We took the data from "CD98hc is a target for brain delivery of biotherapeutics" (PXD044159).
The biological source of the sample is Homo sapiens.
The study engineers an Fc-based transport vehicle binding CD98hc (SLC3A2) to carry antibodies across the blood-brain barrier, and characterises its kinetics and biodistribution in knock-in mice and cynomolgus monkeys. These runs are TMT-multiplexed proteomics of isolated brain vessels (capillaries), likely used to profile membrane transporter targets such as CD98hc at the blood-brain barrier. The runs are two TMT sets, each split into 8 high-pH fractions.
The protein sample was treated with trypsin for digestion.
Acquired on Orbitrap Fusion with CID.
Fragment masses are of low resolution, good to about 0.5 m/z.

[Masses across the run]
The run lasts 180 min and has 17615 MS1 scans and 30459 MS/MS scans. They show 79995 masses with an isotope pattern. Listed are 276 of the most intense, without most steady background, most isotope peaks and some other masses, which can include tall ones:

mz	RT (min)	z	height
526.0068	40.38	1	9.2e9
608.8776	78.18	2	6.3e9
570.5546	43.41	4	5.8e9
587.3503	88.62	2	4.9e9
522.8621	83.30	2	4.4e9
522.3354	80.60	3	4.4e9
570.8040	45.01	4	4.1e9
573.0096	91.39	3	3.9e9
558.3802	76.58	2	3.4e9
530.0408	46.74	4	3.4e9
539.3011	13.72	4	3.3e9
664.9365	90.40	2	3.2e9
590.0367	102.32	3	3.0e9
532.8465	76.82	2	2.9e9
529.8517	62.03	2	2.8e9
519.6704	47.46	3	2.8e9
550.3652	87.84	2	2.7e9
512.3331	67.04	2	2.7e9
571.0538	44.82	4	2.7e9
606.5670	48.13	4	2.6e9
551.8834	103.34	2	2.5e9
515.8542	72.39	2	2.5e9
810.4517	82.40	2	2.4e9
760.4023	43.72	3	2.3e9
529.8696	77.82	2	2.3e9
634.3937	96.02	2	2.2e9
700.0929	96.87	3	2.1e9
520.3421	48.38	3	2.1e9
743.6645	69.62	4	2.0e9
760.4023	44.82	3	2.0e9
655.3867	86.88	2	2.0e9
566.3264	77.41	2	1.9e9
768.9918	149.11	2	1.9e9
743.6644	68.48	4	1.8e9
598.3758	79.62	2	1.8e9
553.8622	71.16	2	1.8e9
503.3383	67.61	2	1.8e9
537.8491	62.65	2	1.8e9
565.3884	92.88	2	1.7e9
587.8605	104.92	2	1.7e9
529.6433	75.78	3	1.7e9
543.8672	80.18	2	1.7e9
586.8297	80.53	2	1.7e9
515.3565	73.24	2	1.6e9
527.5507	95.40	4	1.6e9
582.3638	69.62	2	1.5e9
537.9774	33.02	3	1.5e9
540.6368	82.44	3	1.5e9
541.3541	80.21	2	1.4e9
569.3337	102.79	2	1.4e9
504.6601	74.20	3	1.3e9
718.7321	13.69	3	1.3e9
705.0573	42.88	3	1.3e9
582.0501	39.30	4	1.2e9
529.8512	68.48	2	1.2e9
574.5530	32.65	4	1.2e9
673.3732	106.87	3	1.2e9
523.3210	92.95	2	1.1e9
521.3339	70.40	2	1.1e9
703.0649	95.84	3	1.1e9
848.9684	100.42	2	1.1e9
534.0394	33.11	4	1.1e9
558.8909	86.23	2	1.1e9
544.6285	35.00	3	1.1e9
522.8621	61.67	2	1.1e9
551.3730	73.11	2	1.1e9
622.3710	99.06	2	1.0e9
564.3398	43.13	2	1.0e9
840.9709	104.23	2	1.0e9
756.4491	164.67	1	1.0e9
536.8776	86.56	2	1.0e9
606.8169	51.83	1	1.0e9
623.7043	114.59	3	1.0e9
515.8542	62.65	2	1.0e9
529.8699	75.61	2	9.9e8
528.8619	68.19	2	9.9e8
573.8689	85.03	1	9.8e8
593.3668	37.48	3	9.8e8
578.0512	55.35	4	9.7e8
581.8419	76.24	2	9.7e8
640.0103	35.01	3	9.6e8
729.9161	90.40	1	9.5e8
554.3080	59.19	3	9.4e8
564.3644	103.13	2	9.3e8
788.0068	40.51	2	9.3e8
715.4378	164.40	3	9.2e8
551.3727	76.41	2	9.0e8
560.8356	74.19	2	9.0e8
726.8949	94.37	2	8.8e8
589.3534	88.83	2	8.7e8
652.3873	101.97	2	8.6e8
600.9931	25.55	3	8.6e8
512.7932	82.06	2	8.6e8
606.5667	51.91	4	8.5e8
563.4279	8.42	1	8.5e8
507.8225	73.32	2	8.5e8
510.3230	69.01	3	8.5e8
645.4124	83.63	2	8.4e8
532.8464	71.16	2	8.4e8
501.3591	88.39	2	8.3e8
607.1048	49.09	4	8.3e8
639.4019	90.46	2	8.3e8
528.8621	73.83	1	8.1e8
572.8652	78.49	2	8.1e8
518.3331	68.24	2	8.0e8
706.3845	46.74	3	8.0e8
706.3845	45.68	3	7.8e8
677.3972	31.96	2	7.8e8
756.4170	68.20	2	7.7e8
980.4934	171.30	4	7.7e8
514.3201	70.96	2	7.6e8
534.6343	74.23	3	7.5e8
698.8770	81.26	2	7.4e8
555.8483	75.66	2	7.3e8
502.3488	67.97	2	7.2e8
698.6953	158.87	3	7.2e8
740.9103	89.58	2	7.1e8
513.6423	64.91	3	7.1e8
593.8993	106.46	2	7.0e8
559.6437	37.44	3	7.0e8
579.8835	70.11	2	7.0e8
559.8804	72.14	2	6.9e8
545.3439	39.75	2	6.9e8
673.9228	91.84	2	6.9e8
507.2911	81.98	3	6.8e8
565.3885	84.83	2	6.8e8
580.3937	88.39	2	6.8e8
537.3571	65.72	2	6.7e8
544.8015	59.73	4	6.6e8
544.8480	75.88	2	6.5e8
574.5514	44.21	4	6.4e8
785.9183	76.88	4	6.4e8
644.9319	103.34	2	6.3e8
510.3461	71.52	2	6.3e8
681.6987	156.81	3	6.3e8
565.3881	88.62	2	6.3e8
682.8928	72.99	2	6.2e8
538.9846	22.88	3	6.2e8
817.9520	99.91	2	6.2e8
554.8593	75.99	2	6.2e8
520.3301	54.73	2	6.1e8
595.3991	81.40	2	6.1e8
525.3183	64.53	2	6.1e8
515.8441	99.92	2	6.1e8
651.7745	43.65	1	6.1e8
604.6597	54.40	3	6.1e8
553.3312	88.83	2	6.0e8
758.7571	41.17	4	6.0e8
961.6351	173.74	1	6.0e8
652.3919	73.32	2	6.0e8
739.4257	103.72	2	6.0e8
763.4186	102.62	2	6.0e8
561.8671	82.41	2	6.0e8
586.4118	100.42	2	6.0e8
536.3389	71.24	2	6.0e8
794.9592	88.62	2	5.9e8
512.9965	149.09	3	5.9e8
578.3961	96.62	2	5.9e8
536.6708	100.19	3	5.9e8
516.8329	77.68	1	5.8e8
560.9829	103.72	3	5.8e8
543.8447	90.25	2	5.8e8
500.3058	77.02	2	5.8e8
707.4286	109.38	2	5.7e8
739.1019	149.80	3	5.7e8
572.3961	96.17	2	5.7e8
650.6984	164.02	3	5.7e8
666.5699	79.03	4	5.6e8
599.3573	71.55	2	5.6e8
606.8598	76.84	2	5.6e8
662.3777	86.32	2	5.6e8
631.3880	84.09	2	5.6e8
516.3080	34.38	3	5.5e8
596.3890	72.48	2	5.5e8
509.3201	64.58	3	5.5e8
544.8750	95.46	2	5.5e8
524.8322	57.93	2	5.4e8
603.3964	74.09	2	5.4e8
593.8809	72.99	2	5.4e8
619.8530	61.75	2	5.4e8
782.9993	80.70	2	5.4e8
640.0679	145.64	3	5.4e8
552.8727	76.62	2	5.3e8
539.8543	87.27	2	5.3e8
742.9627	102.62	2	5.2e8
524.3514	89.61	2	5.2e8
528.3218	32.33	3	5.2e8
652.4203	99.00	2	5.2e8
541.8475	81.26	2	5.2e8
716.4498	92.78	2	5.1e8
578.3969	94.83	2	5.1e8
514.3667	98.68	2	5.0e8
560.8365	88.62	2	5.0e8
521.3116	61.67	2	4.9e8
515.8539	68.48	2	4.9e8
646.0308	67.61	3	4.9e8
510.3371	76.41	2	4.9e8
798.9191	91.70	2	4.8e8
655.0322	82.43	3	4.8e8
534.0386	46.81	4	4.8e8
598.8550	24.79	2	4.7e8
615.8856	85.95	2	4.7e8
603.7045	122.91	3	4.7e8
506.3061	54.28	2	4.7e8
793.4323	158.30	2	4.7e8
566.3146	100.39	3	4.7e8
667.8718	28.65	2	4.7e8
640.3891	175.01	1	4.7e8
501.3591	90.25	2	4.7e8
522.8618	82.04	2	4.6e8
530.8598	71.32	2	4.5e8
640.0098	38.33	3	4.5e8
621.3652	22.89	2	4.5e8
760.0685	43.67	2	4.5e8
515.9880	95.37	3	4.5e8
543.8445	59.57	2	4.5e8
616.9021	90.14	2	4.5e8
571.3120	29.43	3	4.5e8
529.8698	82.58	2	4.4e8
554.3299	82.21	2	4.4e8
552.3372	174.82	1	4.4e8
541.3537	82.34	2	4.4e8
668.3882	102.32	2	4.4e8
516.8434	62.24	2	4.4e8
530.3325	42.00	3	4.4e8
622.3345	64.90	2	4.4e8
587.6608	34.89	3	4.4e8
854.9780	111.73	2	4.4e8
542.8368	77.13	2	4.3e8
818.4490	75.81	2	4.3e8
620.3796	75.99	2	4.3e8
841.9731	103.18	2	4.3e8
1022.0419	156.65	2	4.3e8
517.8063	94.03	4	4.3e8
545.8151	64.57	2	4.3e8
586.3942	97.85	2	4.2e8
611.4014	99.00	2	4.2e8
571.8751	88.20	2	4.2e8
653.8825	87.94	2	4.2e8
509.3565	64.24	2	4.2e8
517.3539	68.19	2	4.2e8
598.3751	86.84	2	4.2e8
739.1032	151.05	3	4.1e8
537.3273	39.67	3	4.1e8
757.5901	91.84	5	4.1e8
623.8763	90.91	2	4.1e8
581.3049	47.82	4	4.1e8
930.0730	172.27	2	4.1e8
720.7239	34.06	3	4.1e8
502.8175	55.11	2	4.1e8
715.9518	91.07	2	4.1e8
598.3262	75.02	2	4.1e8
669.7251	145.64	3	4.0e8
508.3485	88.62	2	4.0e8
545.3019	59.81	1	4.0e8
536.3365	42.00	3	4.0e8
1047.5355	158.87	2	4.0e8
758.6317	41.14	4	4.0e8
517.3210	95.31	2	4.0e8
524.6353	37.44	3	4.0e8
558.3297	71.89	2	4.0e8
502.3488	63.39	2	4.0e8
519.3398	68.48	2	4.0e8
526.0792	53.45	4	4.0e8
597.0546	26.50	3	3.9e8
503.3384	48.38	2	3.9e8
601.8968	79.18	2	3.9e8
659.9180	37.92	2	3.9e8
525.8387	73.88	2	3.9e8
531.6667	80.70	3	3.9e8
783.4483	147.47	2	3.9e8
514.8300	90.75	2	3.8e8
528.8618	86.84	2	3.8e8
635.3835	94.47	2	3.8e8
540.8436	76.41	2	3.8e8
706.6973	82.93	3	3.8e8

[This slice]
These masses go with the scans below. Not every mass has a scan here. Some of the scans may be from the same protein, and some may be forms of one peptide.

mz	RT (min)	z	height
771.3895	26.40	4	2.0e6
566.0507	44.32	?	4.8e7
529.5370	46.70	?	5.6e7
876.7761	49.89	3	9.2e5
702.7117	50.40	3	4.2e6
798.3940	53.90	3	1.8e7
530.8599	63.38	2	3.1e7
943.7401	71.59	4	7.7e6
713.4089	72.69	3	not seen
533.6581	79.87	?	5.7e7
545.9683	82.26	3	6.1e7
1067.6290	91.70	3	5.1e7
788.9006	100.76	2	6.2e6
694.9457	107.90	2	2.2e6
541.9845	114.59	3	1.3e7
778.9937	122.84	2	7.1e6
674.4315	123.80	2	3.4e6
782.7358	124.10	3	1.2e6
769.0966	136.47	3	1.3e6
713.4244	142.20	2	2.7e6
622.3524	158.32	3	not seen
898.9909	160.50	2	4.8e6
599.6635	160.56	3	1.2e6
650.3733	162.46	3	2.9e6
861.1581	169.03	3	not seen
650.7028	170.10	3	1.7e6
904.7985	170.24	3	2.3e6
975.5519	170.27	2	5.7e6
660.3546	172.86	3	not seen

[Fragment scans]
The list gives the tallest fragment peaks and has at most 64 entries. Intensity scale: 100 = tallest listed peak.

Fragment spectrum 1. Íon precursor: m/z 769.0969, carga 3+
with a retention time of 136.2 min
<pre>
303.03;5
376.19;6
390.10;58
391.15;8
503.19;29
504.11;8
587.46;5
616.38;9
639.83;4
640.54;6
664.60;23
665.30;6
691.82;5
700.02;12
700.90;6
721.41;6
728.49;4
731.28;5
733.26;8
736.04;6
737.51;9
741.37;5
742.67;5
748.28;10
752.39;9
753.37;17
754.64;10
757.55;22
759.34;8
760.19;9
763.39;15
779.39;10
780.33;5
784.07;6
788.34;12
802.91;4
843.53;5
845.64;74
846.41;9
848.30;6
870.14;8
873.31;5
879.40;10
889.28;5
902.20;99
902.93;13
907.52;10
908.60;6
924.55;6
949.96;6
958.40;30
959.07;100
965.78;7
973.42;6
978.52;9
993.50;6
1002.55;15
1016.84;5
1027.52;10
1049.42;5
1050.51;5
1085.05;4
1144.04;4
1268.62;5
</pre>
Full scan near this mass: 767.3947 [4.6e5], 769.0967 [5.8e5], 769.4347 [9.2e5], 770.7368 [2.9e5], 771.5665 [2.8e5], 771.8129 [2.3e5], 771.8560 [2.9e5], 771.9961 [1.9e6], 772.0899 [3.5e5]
Peptide candidates:
* [TMT6plex]-VTITGSPAATQAAQYLISQR, secure
Annotated peaks: 303.03 y2; 390.10 y3; 503.19 y4; 779.39 y6; 907.52 y7; 978.52 y8; 1049.42 y9; 639.83 y11++; 759.34 y14++; 802.91 y15++; 788.34 b6; 1027.52 b9; 664.60 b12++; 700.02 b13++; 845.64 b15++; 902.20 b16++; 958.40 b17++; 1002.55 b18++; 616.38 y5 or a4; 391.15 y3 iso1; 504.11 y4 iso1; 780.33 y6 iso1; 908.60 y7 iso1

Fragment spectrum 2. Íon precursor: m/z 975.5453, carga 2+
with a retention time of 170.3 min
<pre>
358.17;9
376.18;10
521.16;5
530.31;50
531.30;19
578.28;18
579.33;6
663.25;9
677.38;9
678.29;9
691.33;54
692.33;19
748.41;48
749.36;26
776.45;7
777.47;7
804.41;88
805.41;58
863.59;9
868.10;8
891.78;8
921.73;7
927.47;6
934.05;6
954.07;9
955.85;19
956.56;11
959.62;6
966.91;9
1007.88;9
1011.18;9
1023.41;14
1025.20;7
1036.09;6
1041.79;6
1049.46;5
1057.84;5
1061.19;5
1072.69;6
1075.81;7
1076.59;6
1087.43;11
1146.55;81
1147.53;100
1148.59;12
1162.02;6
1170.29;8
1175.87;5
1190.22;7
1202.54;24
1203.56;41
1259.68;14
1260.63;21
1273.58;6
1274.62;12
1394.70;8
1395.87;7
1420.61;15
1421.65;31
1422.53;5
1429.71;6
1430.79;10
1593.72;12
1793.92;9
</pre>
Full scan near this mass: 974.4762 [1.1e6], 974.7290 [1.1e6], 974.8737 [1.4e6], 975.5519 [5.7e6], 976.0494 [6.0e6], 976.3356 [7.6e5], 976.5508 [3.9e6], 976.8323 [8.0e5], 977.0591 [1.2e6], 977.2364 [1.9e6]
Peptide candidates:
* [TMT6plex]-QYGIIPWN[Deamidated]AFPGK[TMT6plex], secure
Annotated peaks: 376.18 y1; 530.31 y3; 677.38 y4; 748.41 y5; 863.59 y6; 1049.46 y7; 1146.55 y8; 1259.68 y9; 1429.71 y11; 358.17 b1; 521.16 b2; 578.28 b3; 691.33 b4; 804.41 b5; 1087.43 b7; 1202.54 b8; 1273.58 b9; 1420.61 b10; 663.25 a4; 776.45 a5; 531.30 y3 iso1; 579.33 b3 iso1; 692.33 b4 iso1; 749.36 y5 iso1; 805.41 b5 iso1

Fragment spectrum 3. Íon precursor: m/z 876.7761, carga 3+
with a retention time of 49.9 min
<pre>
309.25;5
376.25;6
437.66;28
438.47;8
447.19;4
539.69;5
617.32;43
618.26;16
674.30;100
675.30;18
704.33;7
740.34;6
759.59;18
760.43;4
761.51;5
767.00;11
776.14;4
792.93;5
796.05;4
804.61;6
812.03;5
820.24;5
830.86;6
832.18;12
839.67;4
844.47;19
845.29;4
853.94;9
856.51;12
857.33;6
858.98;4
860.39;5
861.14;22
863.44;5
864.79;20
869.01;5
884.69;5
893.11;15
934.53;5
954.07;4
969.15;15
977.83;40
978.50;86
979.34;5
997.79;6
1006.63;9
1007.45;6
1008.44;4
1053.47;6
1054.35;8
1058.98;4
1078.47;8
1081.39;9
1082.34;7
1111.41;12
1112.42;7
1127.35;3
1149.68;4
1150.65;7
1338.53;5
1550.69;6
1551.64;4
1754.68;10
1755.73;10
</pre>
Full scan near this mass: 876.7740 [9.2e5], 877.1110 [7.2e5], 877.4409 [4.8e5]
Peptide candidates:
* [TMT6plex]-GSDGQP[Oxidation]GPP[Oxidation]GPP[Oxidation]GTAGFP[Oxidation]GSP[Oxidation]GAK[TMT6plex], outside chance
Annotated peaks: 376.25 y1; 447.19 y2; 617.32 y4; 309.25 y4++; 704.33 y5; 761.51 y6; 437.66 y7++; 1078.47 y9; 539.69 y9++; 1149.68 y10; 759.59 y14++; 893.11 y17++; 977.83 y19++; 674.30 b5; 1054.35 b9; 1111.41 b10; 740.34 b14++; 1550.69 b15; 1754.68 b17; 934.53 b18++; 1006.63 b20++; 856.51 y7-H2O; 969.15 y19-H2O++; 767.00 b15-H2O++; 869.01 b17-H2O++; 954.07 b19-H2O++; 844.47 y16++ or b7; 618.26 y4 iso1; 675.30 b5 iso1; 1112.42 b10 iso1; 1551.64 b15 iso1; 1755.73 b17 iso1

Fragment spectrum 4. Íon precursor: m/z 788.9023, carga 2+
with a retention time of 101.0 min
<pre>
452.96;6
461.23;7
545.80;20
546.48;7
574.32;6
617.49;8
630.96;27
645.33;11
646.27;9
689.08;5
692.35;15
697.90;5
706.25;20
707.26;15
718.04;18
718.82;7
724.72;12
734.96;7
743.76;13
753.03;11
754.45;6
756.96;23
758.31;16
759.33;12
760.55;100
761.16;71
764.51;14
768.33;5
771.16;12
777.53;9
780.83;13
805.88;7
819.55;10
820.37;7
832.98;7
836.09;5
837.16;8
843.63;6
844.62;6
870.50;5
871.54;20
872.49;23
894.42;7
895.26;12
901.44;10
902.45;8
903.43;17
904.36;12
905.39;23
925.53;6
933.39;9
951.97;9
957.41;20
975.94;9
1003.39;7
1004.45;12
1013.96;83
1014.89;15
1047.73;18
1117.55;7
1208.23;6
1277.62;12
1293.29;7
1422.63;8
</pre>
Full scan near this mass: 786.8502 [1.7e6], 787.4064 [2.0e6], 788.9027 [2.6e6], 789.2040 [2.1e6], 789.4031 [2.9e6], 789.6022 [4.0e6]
Peptide candidates:
* [TMT6plex]-AC[Carbamidomethyl]LALLPC[Carbamidomethyl]C[Carbamidomethyl]NR, probable
Annotated peaks: 706.25 y5; 819.55 y6; 1003.39 y8; 461.23 b2; 574.32 b3; 645.33 b4; 758.31 b5; 871.54 b6; 546.48 a3; 617.49 a4; 820.37 y6 iso1

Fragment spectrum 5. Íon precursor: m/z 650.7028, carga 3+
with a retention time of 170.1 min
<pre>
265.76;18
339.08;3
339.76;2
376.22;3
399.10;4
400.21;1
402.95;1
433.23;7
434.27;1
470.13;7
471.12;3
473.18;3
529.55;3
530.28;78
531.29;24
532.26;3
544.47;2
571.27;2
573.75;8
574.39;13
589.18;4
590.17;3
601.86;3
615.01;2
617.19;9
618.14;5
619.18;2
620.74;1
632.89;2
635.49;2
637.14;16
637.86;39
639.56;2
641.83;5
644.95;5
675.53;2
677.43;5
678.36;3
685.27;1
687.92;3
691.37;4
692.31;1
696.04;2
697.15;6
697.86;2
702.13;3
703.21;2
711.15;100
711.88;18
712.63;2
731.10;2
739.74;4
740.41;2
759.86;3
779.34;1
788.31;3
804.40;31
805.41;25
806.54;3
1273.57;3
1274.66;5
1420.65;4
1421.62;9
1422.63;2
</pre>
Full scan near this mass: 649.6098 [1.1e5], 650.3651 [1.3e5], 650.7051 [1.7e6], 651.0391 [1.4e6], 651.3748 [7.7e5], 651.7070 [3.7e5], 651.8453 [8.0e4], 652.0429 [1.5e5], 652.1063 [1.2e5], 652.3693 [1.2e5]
The same neutral mass as scan 2, in a different charge state and at about the same time. Recurring here: scan 2's b4, b5, b9, b10, y1, y3 and y4.
Peptide candidates:
* [TMT6plex]-QYGIIPWN[Deamidated]AFPGK[TMT6plex], favoured
* [TMT6plex]-Q[Deamidated]YGIIPWNAFPGK[TMT6plex], outside chance
The fragments leave the site open.
Annotated peaks, assuming the first: 376.22 y1; 433.23 y2; 530.28 y3; 265.76 y3++; 677.43 y4; 339.08 y4++; 573.75 y8++; 691.37 b4; 804.40 b5; 601.86 b8++; 1273.57 b9; 637.14 b9++; 1420.65 b10; 711.15 b10++; 434.27 y2 iso1; 531.29 y3 iso1; 678.36 y4 iso1; 692.31 b4 iso1

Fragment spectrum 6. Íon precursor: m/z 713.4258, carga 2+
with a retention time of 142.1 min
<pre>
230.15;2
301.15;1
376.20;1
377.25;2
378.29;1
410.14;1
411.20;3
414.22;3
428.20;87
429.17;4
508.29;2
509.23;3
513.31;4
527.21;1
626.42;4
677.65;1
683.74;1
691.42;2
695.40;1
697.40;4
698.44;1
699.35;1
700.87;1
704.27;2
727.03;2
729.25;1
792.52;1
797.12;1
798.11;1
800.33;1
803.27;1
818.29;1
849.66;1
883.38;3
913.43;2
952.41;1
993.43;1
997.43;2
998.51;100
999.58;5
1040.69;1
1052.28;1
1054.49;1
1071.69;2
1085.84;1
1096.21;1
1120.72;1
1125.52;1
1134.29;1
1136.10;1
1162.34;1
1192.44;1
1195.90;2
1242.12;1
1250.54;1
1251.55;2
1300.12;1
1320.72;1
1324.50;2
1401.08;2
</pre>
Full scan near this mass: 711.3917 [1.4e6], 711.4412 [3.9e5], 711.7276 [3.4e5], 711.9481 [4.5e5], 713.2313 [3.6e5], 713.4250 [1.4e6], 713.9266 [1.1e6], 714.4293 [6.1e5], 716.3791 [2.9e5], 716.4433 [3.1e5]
Peptide candidates:
* [TMT6plex]-ALVLAWDPGVR, secure
Annotated peaks: 428.20 y4; 913.43 y8; 414.22 b2; 513.31 b3; 626.42 b4; 697.40 b5; 883.38 b6; 998.51 b7; 411.20 y4-NH3; 704.27 precursor-H2O++; 429.17 y4 iso1; 698.44 b5 iso1; 999.58 b7 iso1

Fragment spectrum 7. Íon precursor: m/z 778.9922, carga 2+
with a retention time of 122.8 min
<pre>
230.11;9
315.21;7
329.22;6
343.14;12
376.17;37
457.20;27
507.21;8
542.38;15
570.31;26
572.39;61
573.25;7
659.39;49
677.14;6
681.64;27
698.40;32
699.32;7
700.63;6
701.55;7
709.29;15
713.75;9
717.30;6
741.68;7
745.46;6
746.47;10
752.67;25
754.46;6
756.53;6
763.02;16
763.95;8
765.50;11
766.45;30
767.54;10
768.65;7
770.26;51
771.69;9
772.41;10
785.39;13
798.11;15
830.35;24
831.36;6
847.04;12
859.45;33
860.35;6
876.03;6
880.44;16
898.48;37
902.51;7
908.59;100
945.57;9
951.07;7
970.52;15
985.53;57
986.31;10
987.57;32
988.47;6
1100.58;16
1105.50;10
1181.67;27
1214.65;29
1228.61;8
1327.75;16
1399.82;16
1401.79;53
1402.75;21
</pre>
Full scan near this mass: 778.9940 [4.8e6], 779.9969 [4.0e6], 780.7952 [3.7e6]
Peptide candidates:
* [TMT6plex]-LNIQSLSPVK[TMT6plex], secure
Annotated peaks: 376.17 y1; 572.39 y3; 659.39 y4; 772.41 y5; 859.45 y6; 987.57 y7; 1100.58 y8; 1214.65 y9; 343.14 b1; 457.20 b2; 570.31 b3; 698.40 b4; 785.39 b5; 898.48 b6; 985.53 b7; 1181.67 b9; 754.46 y5-H2O; 970.52 y7-NH3; 880.44 b6-H2O; 315.21 a1; 542.38 a3; 770.26 precursor-H2O++; 573.25 y3 iso1; 699.32 b4 iso1; 860.35 y6 iso1; 988.47 y7 iso1

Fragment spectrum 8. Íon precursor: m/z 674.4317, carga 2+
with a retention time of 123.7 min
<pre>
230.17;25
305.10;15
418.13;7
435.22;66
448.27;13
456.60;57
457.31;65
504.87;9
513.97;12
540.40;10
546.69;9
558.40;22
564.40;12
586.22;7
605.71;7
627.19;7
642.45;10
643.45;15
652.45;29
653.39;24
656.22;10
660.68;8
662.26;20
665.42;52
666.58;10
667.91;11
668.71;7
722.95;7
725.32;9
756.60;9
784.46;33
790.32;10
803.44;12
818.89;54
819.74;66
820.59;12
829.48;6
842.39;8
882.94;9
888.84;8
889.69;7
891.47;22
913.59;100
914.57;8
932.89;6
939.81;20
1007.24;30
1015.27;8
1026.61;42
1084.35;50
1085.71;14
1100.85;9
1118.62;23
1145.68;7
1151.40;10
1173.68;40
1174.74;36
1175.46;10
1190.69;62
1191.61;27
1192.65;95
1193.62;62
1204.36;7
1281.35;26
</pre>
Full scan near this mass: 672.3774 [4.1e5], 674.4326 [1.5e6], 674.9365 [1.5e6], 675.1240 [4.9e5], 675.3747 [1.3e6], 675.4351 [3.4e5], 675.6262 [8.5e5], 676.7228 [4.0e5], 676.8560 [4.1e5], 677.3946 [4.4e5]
Peptide candidates:
* K[TMT6plex]VTILELFR, favoured
Annotated peaks: 435.22 y3; 564.40 y4; 790.32 y6; 891.47 y7; 457.31 b2; 558.40 b3; 784.46 b5; 913.59 b6; 1026.61 b7; 513.97 b7++; 1173.68 b8; 305.10 y2-NH3; 418.13 y3-NH3; 540.40 b3-H2O; 643.45 a4; 1145.68 a8; 665.42 precursor-H2O++; 914.57 b6 iso1; 1174.74 b8 iso1

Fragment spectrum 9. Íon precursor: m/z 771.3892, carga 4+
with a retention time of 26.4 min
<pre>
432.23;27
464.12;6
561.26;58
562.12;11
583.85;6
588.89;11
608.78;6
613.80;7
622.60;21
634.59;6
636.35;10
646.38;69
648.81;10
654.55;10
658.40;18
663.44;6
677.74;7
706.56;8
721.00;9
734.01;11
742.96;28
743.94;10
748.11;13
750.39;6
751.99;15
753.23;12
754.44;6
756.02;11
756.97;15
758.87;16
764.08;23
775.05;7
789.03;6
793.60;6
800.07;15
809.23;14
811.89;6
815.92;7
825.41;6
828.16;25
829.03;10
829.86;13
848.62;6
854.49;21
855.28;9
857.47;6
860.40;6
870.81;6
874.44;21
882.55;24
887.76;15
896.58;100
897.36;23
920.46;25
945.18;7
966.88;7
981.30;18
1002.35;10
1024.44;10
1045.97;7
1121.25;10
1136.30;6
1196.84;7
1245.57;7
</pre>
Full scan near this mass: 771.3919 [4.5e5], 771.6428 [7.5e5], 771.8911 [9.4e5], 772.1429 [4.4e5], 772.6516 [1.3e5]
Peptide candidates:
* [TMT6plex]-GDRGENGSP[Oxidation]GAP[Oxidation]GAP[Oxidation]GHP[Oxidation]GPP[Oxidation]GPVGPAGK[TMT6plex], outside chance
Annotated peaks: 658.40 y5; 854.49 y7; 1024.44 y9; 561.26 y10++; 646.38 y12++; 800.07 y15++; 920.46 y18++; 1002.35 b8; 622.60 b11++; 742.96 b14++; 896.58 b17++; 809.23 b24+++; 734.01 b14-H2O++; 828.16 b16++ or b25+++

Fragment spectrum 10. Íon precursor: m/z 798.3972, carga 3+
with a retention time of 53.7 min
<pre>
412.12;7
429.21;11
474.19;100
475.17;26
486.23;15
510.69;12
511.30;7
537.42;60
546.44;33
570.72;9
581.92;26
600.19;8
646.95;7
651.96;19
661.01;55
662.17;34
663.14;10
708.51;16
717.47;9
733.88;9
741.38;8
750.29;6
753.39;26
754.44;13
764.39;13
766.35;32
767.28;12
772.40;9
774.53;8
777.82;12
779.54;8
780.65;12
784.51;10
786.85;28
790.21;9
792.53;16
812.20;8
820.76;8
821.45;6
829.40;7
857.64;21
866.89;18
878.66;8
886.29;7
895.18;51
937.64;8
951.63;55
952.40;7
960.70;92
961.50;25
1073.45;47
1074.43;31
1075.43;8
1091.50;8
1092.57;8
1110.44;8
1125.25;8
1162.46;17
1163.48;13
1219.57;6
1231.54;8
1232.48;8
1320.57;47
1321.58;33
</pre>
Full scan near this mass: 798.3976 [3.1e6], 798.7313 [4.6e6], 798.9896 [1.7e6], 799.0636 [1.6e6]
Peptide candidates:
* [TMT6plex]-GAAGPP[Oxidation]GPP[Oxidation]GAAGTP[Oxidation]GLQGMP[Oxidation]GER, uncertain
* [TMT6plex]-GAAGPP[Oxidation]GP[Oxidation]PGAAGTP[Oxidation]GLQGMP[Oxidation]GER, outside chance
The fragments leave the site open.
Annotated peaks, assuming the first: 474.19 y4; 790.21 y7; 1073.45 y10; 537.42 y10++; 1231.54 y12; 772.40 y16++; 820.76 y17++; 429.21 b3; 486.23 b4; 753.39 b7; 1091.50 b11; 546.44 b11++; 1162.46 b12; 581.92 b12++; 1219.57 b13; 1320.57 b14; 661.01 b14++; 717.47 b15++; 866.89 b18++; 895.18 b19++; 960.70 b20++; 1110.44 b23++; 708.51 b15-H2O++; 951.63 b20-H2O++; 651.96 y13++ or b14-H2O++; 792.53 precursor-H2O+++; 475.17 y4 iso1; 754.44 b7 iso1; 1074.43 y10 iso1; 1163.48 b12 iso1; 1321.58 b14 iso1

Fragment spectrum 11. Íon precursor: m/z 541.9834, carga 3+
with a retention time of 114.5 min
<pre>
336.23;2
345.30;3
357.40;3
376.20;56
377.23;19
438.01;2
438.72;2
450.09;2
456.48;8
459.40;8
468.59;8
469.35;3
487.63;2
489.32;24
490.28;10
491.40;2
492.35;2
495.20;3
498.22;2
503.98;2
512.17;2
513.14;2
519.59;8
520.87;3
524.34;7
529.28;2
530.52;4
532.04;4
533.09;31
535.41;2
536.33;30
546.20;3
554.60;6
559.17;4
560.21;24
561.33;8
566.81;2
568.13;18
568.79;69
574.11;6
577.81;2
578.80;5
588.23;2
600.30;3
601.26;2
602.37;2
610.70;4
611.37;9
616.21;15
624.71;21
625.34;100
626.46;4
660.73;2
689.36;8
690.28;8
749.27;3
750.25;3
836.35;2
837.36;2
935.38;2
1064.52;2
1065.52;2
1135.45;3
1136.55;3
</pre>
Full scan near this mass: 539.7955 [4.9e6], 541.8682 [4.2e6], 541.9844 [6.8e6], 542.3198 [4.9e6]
Peptide candidates:
* AHQLWLSVEALK[TMT6plex], secure
Annotated peaks: 376.20 y1; 489.32 y2; 560.21 y3; 689.36 y4; 345.30 y4++; 749.27 b6; 836.35 b7; 468.59 b8++; 1064.52 b9; 533.09 b9++; 1135.45 b10; 568.79 b10++; 624.71 b11++; 616.21 b11-H2O++ or b11-NH3++; 536.33 precursor-H2O+++; 377.23 y1 iso1; 490.28 y2 iso1; 561.33 y3 iso1

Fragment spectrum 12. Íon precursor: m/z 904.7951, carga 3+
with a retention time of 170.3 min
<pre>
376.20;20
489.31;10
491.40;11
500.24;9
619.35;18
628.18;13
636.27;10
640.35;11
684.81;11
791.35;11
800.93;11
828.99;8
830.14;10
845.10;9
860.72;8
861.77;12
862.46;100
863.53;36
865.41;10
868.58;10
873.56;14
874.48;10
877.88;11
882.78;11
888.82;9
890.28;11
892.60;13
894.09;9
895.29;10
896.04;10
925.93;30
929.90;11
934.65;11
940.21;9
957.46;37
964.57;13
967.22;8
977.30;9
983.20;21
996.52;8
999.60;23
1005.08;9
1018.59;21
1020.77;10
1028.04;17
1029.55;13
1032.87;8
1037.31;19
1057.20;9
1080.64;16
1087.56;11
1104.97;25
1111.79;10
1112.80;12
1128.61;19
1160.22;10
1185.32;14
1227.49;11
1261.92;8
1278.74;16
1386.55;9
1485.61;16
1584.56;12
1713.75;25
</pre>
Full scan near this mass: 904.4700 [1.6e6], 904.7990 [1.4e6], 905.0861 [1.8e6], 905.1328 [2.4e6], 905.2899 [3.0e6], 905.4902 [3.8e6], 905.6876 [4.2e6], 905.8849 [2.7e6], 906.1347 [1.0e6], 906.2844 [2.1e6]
Peptide candidates:
* [TMT6plex]-LFC[Carbamidomethyl]C[Carbamidomethyl]FPNSMVVEHPEFLK[TMT6plex], secure
Annotated peaks: 376.20 y1; 489.31 y2; 636.27 y3; 862.46 y5; 999.60 y6; 500.24 y6++; 1128.61 y7; 830.14 y12++; 957.46 b5; 1386.55 b9; 1485.61 b10; 1584.56 b11; 1713.75 b12; 925.93 b13++; 1112.80 b16++; 619.35 y3-NH3; 684.81 b9-H2O++; 1160.22 b17-H2O++; 1227.49 a8 or y8; 863.53 y5 iso1

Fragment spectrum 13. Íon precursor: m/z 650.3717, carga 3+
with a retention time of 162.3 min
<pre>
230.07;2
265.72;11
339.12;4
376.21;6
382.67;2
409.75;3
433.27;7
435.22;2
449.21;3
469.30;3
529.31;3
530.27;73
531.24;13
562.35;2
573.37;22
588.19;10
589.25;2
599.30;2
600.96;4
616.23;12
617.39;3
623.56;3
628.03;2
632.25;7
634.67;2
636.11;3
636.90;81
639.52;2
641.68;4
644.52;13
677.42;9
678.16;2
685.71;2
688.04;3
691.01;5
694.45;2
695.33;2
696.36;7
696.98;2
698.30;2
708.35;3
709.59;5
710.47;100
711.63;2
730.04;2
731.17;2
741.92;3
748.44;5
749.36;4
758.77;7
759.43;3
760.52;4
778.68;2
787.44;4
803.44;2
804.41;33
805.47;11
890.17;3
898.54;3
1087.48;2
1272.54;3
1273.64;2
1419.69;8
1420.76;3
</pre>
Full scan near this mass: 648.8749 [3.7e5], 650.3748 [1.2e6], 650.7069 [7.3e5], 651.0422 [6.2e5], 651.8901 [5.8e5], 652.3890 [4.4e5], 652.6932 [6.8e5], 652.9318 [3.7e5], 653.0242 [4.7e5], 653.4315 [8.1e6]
Against scan 2, the neutral mass is about 0.98 Da lighter. The peaks in common include that scan's b5, b7, y1, y3, y4 and y5.
Peptide candidates:
* [TMT6plex]-QYGIIPWNAFPGK[TMT6plex], secure
Annotated peaks: 376.21 y1; 433.27 y2; 530.27 y3; 265.72 y3++; 677.42 y4; 339.12 y4++; 748.44 y5; 573.37 y8++; 804.41 b5; 1087.48 b7; 1272.54 b9; 636.90 b9++; 1419.69 b10; 710.47 b10++; 758.77 b11++; 644.52 precursor-H2O+++; 531.24 y3 iso1; 805.47 b5 iso1; 1273.64 b9 iso1; 1420.76 b10 iso1

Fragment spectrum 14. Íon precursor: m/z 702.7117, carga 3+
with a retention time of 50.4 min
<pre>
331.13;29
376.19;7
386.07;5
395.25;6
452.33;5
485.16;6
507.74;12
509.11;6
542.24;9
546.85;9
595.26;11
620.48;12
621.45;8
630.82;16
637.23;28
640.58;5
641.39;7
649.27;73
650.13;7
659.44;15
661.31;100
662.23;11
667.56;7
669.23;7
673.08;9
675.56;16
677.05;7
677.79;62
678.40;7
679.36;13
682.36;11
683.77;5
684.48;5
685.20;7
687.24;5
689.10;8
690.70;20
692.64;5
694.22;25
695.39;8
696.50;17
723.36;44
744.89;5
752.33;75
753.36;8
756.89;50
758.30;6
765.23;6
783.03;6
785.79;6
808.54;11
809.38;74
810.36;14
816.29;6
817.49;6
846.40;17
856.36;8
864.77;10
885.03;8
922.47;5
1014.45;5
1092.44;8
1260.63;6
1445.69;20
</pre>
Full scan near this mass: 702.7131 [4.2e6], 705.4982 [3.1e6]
Peptide candidates:
* [TMT6plex]-GPTGPIGP[Oxidation]P[Oxidation]GPAGQP[Oxidation]GDK[TMT6plex], favoured
Annotated peaks: 376.19 y1; 661.31 y4; 331.13 y4++; 395.25 y5++; 846.40 y6; 1014.45 y8; 507.74 y8++; 649.27 y11++; 677.79 y12++; 783.03 y14++; 485.16 b3; 542.24 b4; 752.33 b6; 809.38 b7; 922.47 b8; 1092.44 b10; 546.85 b10++; 595.26 b11++; 1260.63 b12; 630.82 b12++; 659.44 b13++; 1445.69 b14; 723.36 b14++; 808.54 b16++; 662.23 y4 iso1; 753.36 b6 iso1; 810.36 b7 iso1

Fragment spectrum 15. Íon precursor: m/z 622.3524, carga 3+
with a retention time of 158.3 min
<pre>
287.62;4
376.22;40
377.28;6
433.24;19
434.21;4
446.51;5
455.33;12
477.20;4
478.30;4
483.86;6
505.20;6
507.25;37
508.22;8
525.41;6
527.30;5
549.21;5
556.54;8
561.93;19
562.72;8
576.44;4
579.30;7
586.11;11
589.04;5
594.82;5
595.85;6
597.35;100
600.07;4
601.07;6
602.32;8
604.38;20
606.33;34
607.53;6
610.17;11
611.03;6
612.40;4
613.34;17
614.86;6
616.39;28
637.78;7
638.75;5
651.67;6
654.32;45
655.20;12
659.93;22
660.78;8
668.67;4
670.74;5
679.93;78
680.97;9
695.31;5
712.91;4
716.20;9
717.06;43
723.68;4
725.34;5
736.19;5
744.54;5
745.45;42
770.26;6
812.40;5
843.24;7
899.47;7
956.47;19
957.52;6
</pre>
Peptide candidates:
* [TMT6plex]-LWIQEGPSAFMK[TMT6plex], secure
Annotated peaks: 376.22 y1; 507.25 y2; 654.32 y3; 725.34 y4; 812.40 y5; 455.33 y6++; 483.86 y7++; 612.40 y9++; 899.47 b5; 956.47 b6; 606.33 b9++; 679.93 b10++; 745.45 b11++; 659.93 y10-H2O++; 561.93 b8-H2O++; 597.35 b9-H2O++; 616.39 precursor-H2O+++; 377.28 y1 iso1; 508.22 y2 iso1; 655.20 y3 iso1; 957.52 b6 iso1

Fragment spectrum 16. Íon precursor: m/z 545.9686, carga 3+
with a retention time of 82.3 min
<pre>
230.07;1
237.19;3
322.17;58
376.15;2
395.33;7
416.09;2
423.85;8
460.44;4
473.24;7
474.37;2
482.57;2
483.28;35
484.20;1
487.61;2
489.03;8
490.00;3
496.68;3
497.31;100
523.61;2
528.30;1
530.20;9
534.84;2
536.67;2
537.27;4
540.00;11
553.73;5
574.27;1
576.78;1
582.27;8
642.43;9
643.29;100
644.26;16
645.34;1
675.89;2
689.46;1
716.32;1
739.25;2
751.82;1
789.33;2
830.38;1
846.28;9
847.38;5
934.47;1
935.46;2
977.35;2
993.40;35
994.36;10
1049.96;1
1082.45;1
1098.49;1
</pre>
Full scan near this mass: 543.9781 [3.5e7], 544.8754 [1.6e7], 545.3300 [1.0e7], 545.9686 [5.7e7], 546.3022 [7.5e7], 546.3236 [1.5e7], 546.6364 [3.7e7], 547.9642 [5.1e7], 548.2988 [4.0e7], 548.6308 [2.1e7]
Peptide candidates:
* [TMT6plex]-LSTEADTDTPK[TMT6plex], probable
Annotated peaks: 376.15 y1; 473.24 y2; 237.19 y2++; 489.03 y7++; 846.28 b6; 423.85 b6++; 582.27 b9++; 642.43 b4-H2O; 540.00 precursor-H2O+++; 847.38 b6 iso1

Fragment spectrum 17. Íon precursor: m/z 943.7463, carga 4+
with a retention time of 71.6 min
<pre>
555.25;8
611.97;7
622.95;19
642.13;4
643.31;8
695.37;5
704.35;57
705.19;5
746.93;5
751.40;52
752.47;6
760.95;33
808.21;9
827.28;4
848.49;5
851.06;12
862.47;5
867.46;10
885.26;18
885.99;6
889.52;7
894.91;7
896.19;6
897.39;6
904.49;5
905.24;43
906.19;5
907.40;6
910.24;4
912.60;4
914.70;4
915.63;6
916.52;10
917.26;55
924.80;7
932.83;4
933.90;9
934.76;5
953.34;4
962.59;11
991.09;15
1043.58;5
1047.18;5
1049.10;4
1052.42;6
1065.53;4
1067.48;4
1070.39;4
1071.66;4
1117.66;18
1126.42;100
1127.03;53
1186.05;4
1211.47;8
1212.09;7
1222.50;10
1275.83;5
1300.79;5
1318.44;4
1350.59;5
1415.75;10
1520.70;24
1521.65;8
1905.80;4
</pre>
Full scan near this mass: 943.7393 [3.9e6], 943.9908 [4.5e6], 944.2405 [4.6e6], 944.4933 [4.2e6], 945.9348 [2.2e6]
Peptide candidates:
* [TMT6plex]-GDTGPP[Oxidation]GPQGLQGLP[Oxidation]GTGGPP[Oxidation]GENGK[TMT6plex]P[Oxidation]GEP[Oxidation]GPK[TMT6plex], outside chance
Annotated peaks: 643.31 y4; 885.26 y13++; 933.90 y14++; 962.59 y15++; 991.09 y16++; 1126.42 y19++; 751.40 y19+++; 1211.47 y21++; 808.21 y21+++; 1275.83 y22++; 851.06 y22+++; 1071.66 y29+++; 827.28 b7; 1052.42 b9; 555.25 b10++; 1222.50 b11; 1350.59 b12; 704.35 b13++; 1520.70 b14; 760.95 b14++; 1905.80 b19; 1117.66 y19-H2O++; 1415.75 b26++ or y25-H2O++; 1521.65 b14 iso1

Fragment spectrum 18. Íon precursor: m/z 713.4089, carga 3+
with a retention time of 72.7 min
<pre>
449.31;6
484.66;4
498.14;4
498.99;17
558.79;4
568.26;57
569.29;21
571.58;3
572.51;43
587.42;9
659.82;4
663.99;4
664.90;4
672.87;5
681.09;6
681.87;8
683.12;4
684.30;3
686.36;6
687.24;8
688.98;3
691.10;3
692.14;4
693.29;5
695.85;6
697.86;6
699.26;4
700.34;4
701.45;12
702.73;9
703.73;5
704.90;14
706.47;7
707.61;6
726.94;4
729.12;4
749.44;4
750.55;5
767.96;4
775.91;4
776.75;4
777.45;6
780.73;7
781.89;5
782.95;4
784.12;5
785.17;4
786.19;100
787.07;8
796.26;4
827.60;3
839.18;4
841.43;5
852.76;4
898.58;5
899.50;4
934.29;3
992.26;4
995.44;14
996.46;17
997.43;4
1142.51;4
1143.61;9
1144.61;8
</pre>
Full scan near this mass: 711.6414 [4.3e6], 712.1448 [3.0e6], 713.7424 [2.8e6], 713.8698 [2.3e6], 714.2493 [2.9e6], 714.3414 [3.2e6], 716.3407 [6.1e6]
Peptide candidates:
* [TMT6plex]-K[TMT6plex]PGVGVFPSQDPAQPR, secure
Annotated peaks: 568.26 y5; 995.44 y9; 1142.51 y10; 699.26 y13++; 587.42 b1; 498.99 b6++; 1143.61 b7; 572.51 b7++; 786.19 b11++; 569.29 y5 iso1; 1144.61 b7 iso1

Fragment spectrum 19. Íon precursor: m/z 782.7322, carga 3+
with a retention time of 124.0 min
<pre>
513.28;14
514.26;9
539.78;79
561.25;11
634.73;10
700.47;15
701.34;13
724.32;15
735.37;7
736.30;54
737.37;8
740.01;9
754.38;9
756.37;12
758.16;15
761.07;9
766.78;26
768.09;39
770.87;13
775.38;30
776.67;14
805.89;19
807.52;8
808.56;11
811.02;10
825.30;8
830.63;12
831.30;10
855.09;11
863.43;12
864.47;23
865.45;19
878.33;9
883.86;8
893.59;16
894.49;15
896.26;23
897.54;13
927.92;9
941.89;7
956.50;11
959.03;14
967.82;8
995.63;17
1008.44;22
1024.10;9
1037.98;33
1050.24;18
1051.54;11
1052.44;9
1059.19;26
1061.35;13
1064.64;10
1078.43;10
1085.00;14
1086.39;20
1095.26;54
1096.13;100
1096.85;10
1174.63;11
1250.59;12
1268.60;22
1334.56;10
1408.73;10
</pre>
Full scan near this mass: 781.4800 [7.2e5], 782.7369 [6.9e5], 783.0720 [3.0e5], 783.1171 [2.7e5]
Peptide candidates:
* [TMT6plex]-TVMYTAVGSEWRPFGYPR, secure
Annotated peaks: 736.30 y6; 1078.43 y8; 539.78 y8++; 893.59 y15++; 959.03 y16++; 1008.44 y17++; 561.25 b3; 724.32 b4; 825.30 b5; 995.63 b7; 1268.60 b10; 634.73 b10++; 805.89 b12++; 927.92 b14++; 956.50 b15++; 1037.98 b16++; 1334.56 y11-NH3; 1250.59 b10-H2O; 737.37 y6 iso1

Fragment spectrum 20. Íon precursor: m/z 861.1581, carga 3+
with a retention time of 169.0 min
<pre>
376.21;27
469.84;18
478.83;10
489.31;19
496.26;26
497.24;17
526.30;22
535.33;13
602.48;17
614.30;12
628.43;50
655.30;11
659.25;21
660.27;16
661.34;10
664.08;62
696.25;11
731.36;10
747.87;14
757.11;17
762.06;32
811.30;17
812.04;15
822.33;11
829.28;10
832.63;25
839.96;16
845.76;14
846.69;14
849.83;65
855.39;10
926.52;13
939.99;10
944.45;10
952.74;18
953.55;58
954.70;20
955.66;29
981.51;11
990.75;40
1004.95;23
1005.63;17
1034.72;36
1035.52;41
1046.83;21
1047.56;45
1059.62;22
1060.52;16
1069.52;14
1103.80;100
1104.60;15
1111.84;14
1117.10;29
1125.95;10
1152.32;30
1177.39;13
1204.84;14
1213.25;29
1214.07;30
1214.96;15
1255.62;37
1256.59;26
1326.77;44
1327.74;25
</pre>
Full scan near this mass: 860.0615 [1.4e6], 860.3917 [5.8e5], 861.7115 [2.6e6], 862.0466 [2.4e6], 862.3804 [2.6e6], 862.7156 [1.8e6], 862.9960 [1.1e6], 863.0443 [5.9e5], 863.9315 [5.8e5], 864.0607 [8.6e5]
Peptide candidates:
* [TMT6plex]-HGVSC[Carbamidomethyl]VSLWPGIVQTELLK[TMT6plex], secure
Annotated peaks: 376.21 y1; 489.31 y2; 602.48 y3; 731.36 y4; 832.63 y5; 1059.62 y7; 1326.77 y10; 664.08 y10++; 757.11 y11++; 478.83 b7++; 1069.52 b8; 535.33 b8++; 1255.62 b9; 628.43 b9++; 762.06 b12++; 990.75 b16++; 1047.56 b17++; 1103.80 b18++; 981.51 b16-H2O++; 855.39 precursor-H2O+++; 1060.52 y7 iso1; 1256.59 b9 iso1; 1327.74 y10 iso1

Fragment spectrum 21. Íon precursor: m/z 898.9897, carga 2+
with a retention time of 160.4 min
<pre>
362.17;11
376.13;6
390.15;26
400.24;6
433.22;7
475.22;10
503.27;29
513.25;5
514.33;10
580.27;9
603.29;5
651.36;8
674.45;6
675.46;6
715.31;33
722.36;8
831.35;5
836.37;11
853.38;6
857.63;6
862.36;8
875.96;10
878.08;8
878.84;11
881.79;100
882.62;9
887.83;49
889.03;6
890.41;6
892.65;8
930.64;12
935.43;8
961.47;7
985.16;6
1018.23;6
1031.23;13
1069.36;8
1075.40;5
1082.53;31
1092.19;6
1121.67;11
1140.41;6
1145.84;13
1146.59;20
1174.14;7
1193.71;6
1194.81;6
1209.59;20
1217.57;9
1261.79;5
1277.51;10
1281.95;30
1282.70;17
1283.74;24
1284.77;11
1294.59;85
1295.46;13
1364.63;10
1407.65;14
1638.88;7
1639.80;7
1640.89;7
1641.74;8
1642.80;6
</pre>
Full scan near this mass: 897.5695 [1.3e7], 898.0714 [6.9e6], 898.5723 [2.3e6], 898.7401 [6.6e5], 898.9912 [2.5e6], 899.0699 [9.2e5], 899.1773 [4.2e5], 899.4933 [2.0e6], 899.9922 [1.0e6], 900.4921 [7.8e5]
Peptide candidates:
* [TMT6plex]-C[Carbamidomethyl]IPDFVNAAFGK[TMT6plex], secure
Annotated peaks: 376.13 y1; 433.22 y2; 580.27 y3; 651.36 y4; 722.36 y5; 836.37 y6; 935.43 y7; 1082.53 y8; 1294.59 y10; 1407.65 y11; 390.15 b1; 503.27 b2; 715.31 b4; 862.36 b5; 961.47 b6; 1075.40 b7; 1146.59 b8; 1217.57 b9; 1364.63 b10; 1277.51 y10-NH3; 362.17 a1; 475.22 a2; 1295.46 y10 iso1

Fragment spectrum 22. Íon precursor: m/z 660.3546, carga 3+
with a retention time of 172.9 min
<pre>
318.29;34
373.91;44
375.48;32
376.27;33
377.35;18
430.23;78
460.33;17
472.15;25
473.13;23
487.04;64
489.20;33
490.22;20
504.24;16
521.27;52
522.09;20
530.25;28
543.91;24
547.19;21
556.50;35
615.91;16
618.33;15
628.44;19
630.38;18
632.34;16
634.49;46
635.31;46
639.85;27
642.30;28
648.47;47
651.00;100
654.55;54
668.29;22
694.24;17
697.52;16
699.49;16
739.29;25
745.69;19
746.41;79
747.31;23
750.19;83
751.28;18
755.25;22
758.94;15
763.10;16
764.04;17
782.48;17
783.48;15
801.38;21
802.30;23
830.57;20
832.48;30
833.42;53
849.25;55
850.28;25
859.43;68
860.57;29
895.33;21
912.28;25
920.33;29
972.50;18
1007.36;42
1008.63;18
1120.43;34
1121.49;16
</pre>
Peptide candidates:
* [TMT6plex]-LFQQILSAVDYC[Carbamidomethyl]HR, probable
Annotated peaks: 472.15 y3; 318.29 y4++; 750.19 y5; 849.25 y6; 920.33 y7; 1007.36 y8; 504.24 y8++; 1120.43 y9; 618.33 b3; 746.41 b4; 859.43 b5; 972.50 b6; 530.25 b7++; 521.27 b7-H2O++; 654.55 precursor-H2O+++; 747.31 b4 iso1; 751.28 y5 iso1; 850.28 y6 iso1; 860.57 b5 iso1; 1121.49 y9 iso1

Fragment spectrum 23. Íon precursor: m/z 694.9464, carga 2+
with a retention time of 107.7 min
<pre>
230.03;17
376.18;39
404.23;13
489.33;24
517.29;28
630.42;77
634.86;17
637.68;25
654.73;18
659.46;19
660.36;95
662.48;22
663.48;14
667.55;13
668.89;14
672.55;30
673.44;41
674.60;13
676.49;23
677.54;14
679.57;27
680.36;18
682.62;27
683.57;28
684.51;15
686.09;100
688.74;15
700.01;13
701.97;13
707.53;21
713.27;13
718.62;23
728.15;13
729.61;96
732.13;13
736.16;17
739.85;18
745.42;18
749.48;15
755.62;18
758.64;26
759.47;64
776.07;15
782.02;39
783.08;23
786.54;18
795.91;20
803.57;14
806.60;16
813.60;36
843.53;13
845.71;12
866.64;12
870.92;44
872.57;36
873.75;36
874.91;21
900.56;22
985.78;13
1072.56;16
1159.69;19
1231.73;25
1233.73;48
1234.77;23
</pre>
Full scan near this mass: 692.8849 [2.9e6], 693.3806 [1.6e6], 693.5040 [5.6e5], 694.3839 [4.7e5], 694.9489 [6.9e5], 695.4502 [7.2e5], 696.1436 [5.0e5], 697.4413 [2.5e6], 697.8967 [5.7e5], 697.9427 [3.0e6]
Peptide candidates:
* [TMT6plex]-SSLLVGNLK[TMT6plex], secure
Annotated peaks: 660.36 y4; 759.47 y5; 872.57 y6; 985.78 y7; 1072.56 y8; 404.23 b2; 517.29 b3; 630.42 b4; 786.54 b6; 900.56 b7; 376.18 a2 or y1; 489.33 y2 or a3; 686.09 precursor-H2O++

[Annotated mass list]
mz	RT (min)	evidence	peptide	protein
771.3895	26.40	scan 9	[TMT6plex]-GDRGENGSP[Oxidation]GAP[Oxidation]GAP[Oxidation]GHP[Oxidation]GPP[Oxidation]GPVGPAGK[TMT6plex] (only a guess)	COL3A1, if the peptide is right
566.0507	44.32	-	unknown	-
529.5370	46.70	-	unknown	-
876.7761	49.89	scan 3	[TMT6plex]-GSDGQP[Oxidation]GPP[Oxidation]GPP[Oxidation]GTAGFP[Oxidation]GSP[Oxidation]GAK[TMT6plex] (only a guess)	COL3A1, if the peptide is right
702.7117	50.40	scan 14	[TMT6plex]-GPTGPIGP[Oxidation]P[Oxidation]GPAGQP[Oxidation]GDK[TMT6plex] (uncertain)	COL3A1, if the peptide is right
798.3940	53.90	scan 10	[TMT6plex]-GAAGPP[Oxidation]GPP[Oxidation]GAAGTP[Oxidation]GLQGMP[Oxidation]GER (uncertain)	COL3A1, if the peptide is right
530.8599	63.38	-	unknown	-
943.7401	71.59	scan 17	[TMT6plex]-GDTGPP[Oxidation]GPQGLQGLP[Oxidation]GTGGPP[Oxidation]GENGK[TMT6plex]P[Oxidation]GEP[Oxidation]GPK[TMT6plex] (only a guess)	COL3A1, if the peptide is right
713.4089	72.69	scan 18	[TMT6plex]-K[TMT6plex]PGVGVFPSQDPAQPR	SYNRG (or a close relative)
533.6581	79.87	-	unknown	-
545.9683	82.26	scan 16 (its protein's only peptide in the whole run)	[TMT6plex]-LSTEADTDTPK[TMT6plex]	SETD2 (rests on one peptide)
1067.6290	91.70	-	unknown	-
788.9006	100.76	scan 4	[TMT6plex]-AC[Carbamidomethyl]LALLPC[Carbamidomethyl]C[Carbamidomethyl]NR	ITGB4
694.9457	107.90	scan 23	[TMT6plex]-SSLLVGNLK[TMT6plex]	PHC2
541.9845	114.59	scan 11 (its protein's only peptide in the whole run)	AHQLWLSVEALK[TMT6plex]	IMMT (rests on one peptide)
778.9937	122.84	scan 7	[TMT6plex]-LNIQSLSPVK[TMT6plex]	PRX
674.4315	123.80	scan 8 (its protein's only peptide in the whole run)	K[TMT6plex]VTILELFR (uncertain)	SLC2A1, if the peptide is right (rests on one peptide)
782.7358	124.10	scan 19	[TMT6plex]-TVMYTAVGSEWRPFGYPR	BCS1L
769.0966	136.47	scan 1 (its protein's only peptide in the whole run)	[TMT6plex]-VTITGSPAATQAAQYLISQR	NOVA2 (rests on one peptide)
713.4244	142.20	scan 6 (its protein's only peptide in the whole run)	[TMT6plex]-ALVLAWDPGVR	SYDE1 (rests on one peptide)
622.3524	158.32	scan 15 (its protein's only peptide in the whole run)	[TMT6plex]-LWIQEGPSAFMK[TMT6plex]	SLC25A18 (rests on one peptide)
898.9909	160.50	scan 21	[TMT6plex]-C[Carbamidomethyl]IPDFVNAAFGK[TMT6plex]	NTN1
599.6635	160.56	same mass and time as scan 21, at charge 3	[TMT6plex]-C[Carbamidomethyl]IPDFVNAAFGK[TMT6plex]	NTN1
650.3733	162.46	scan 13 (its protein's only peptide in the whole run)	[TMT6plex]-QYGIIPWNAFPGK[TMT6plex]	GPM6B (rests on one peptide)
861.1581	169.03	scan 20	[TMT6plex]-HGVSC[Carbamidomethyl]VSLWPGIVQTELLK[TMT6plex]	DHRS1
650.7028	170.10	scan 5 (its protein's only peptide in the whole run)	[TMT6plex]-QYGIIPWN[Deamidated]AFPGK[TMT6plex] (site uncertain)	GPM6B (rests on one peptide)
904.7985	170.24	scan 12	[TMT6plex]-LFC[Carbamidomethyl]C[Carbamidomethyl]FPNSMVVEHPEFLK[TMT6plex]	a variant or close relative of GSN
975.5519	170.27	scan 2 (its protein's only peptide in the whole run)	[TMT6plex]-QYGIIPWN[Deamidated]AFPGK[TMT6plex]	GPM6B (rests on one peptide)
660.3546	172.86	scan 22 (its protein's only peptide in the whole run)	[TMT6plex]-LFQQILSAVDYC[Carbamidomethyl]HR	PRKAA2 (rests on one peptide)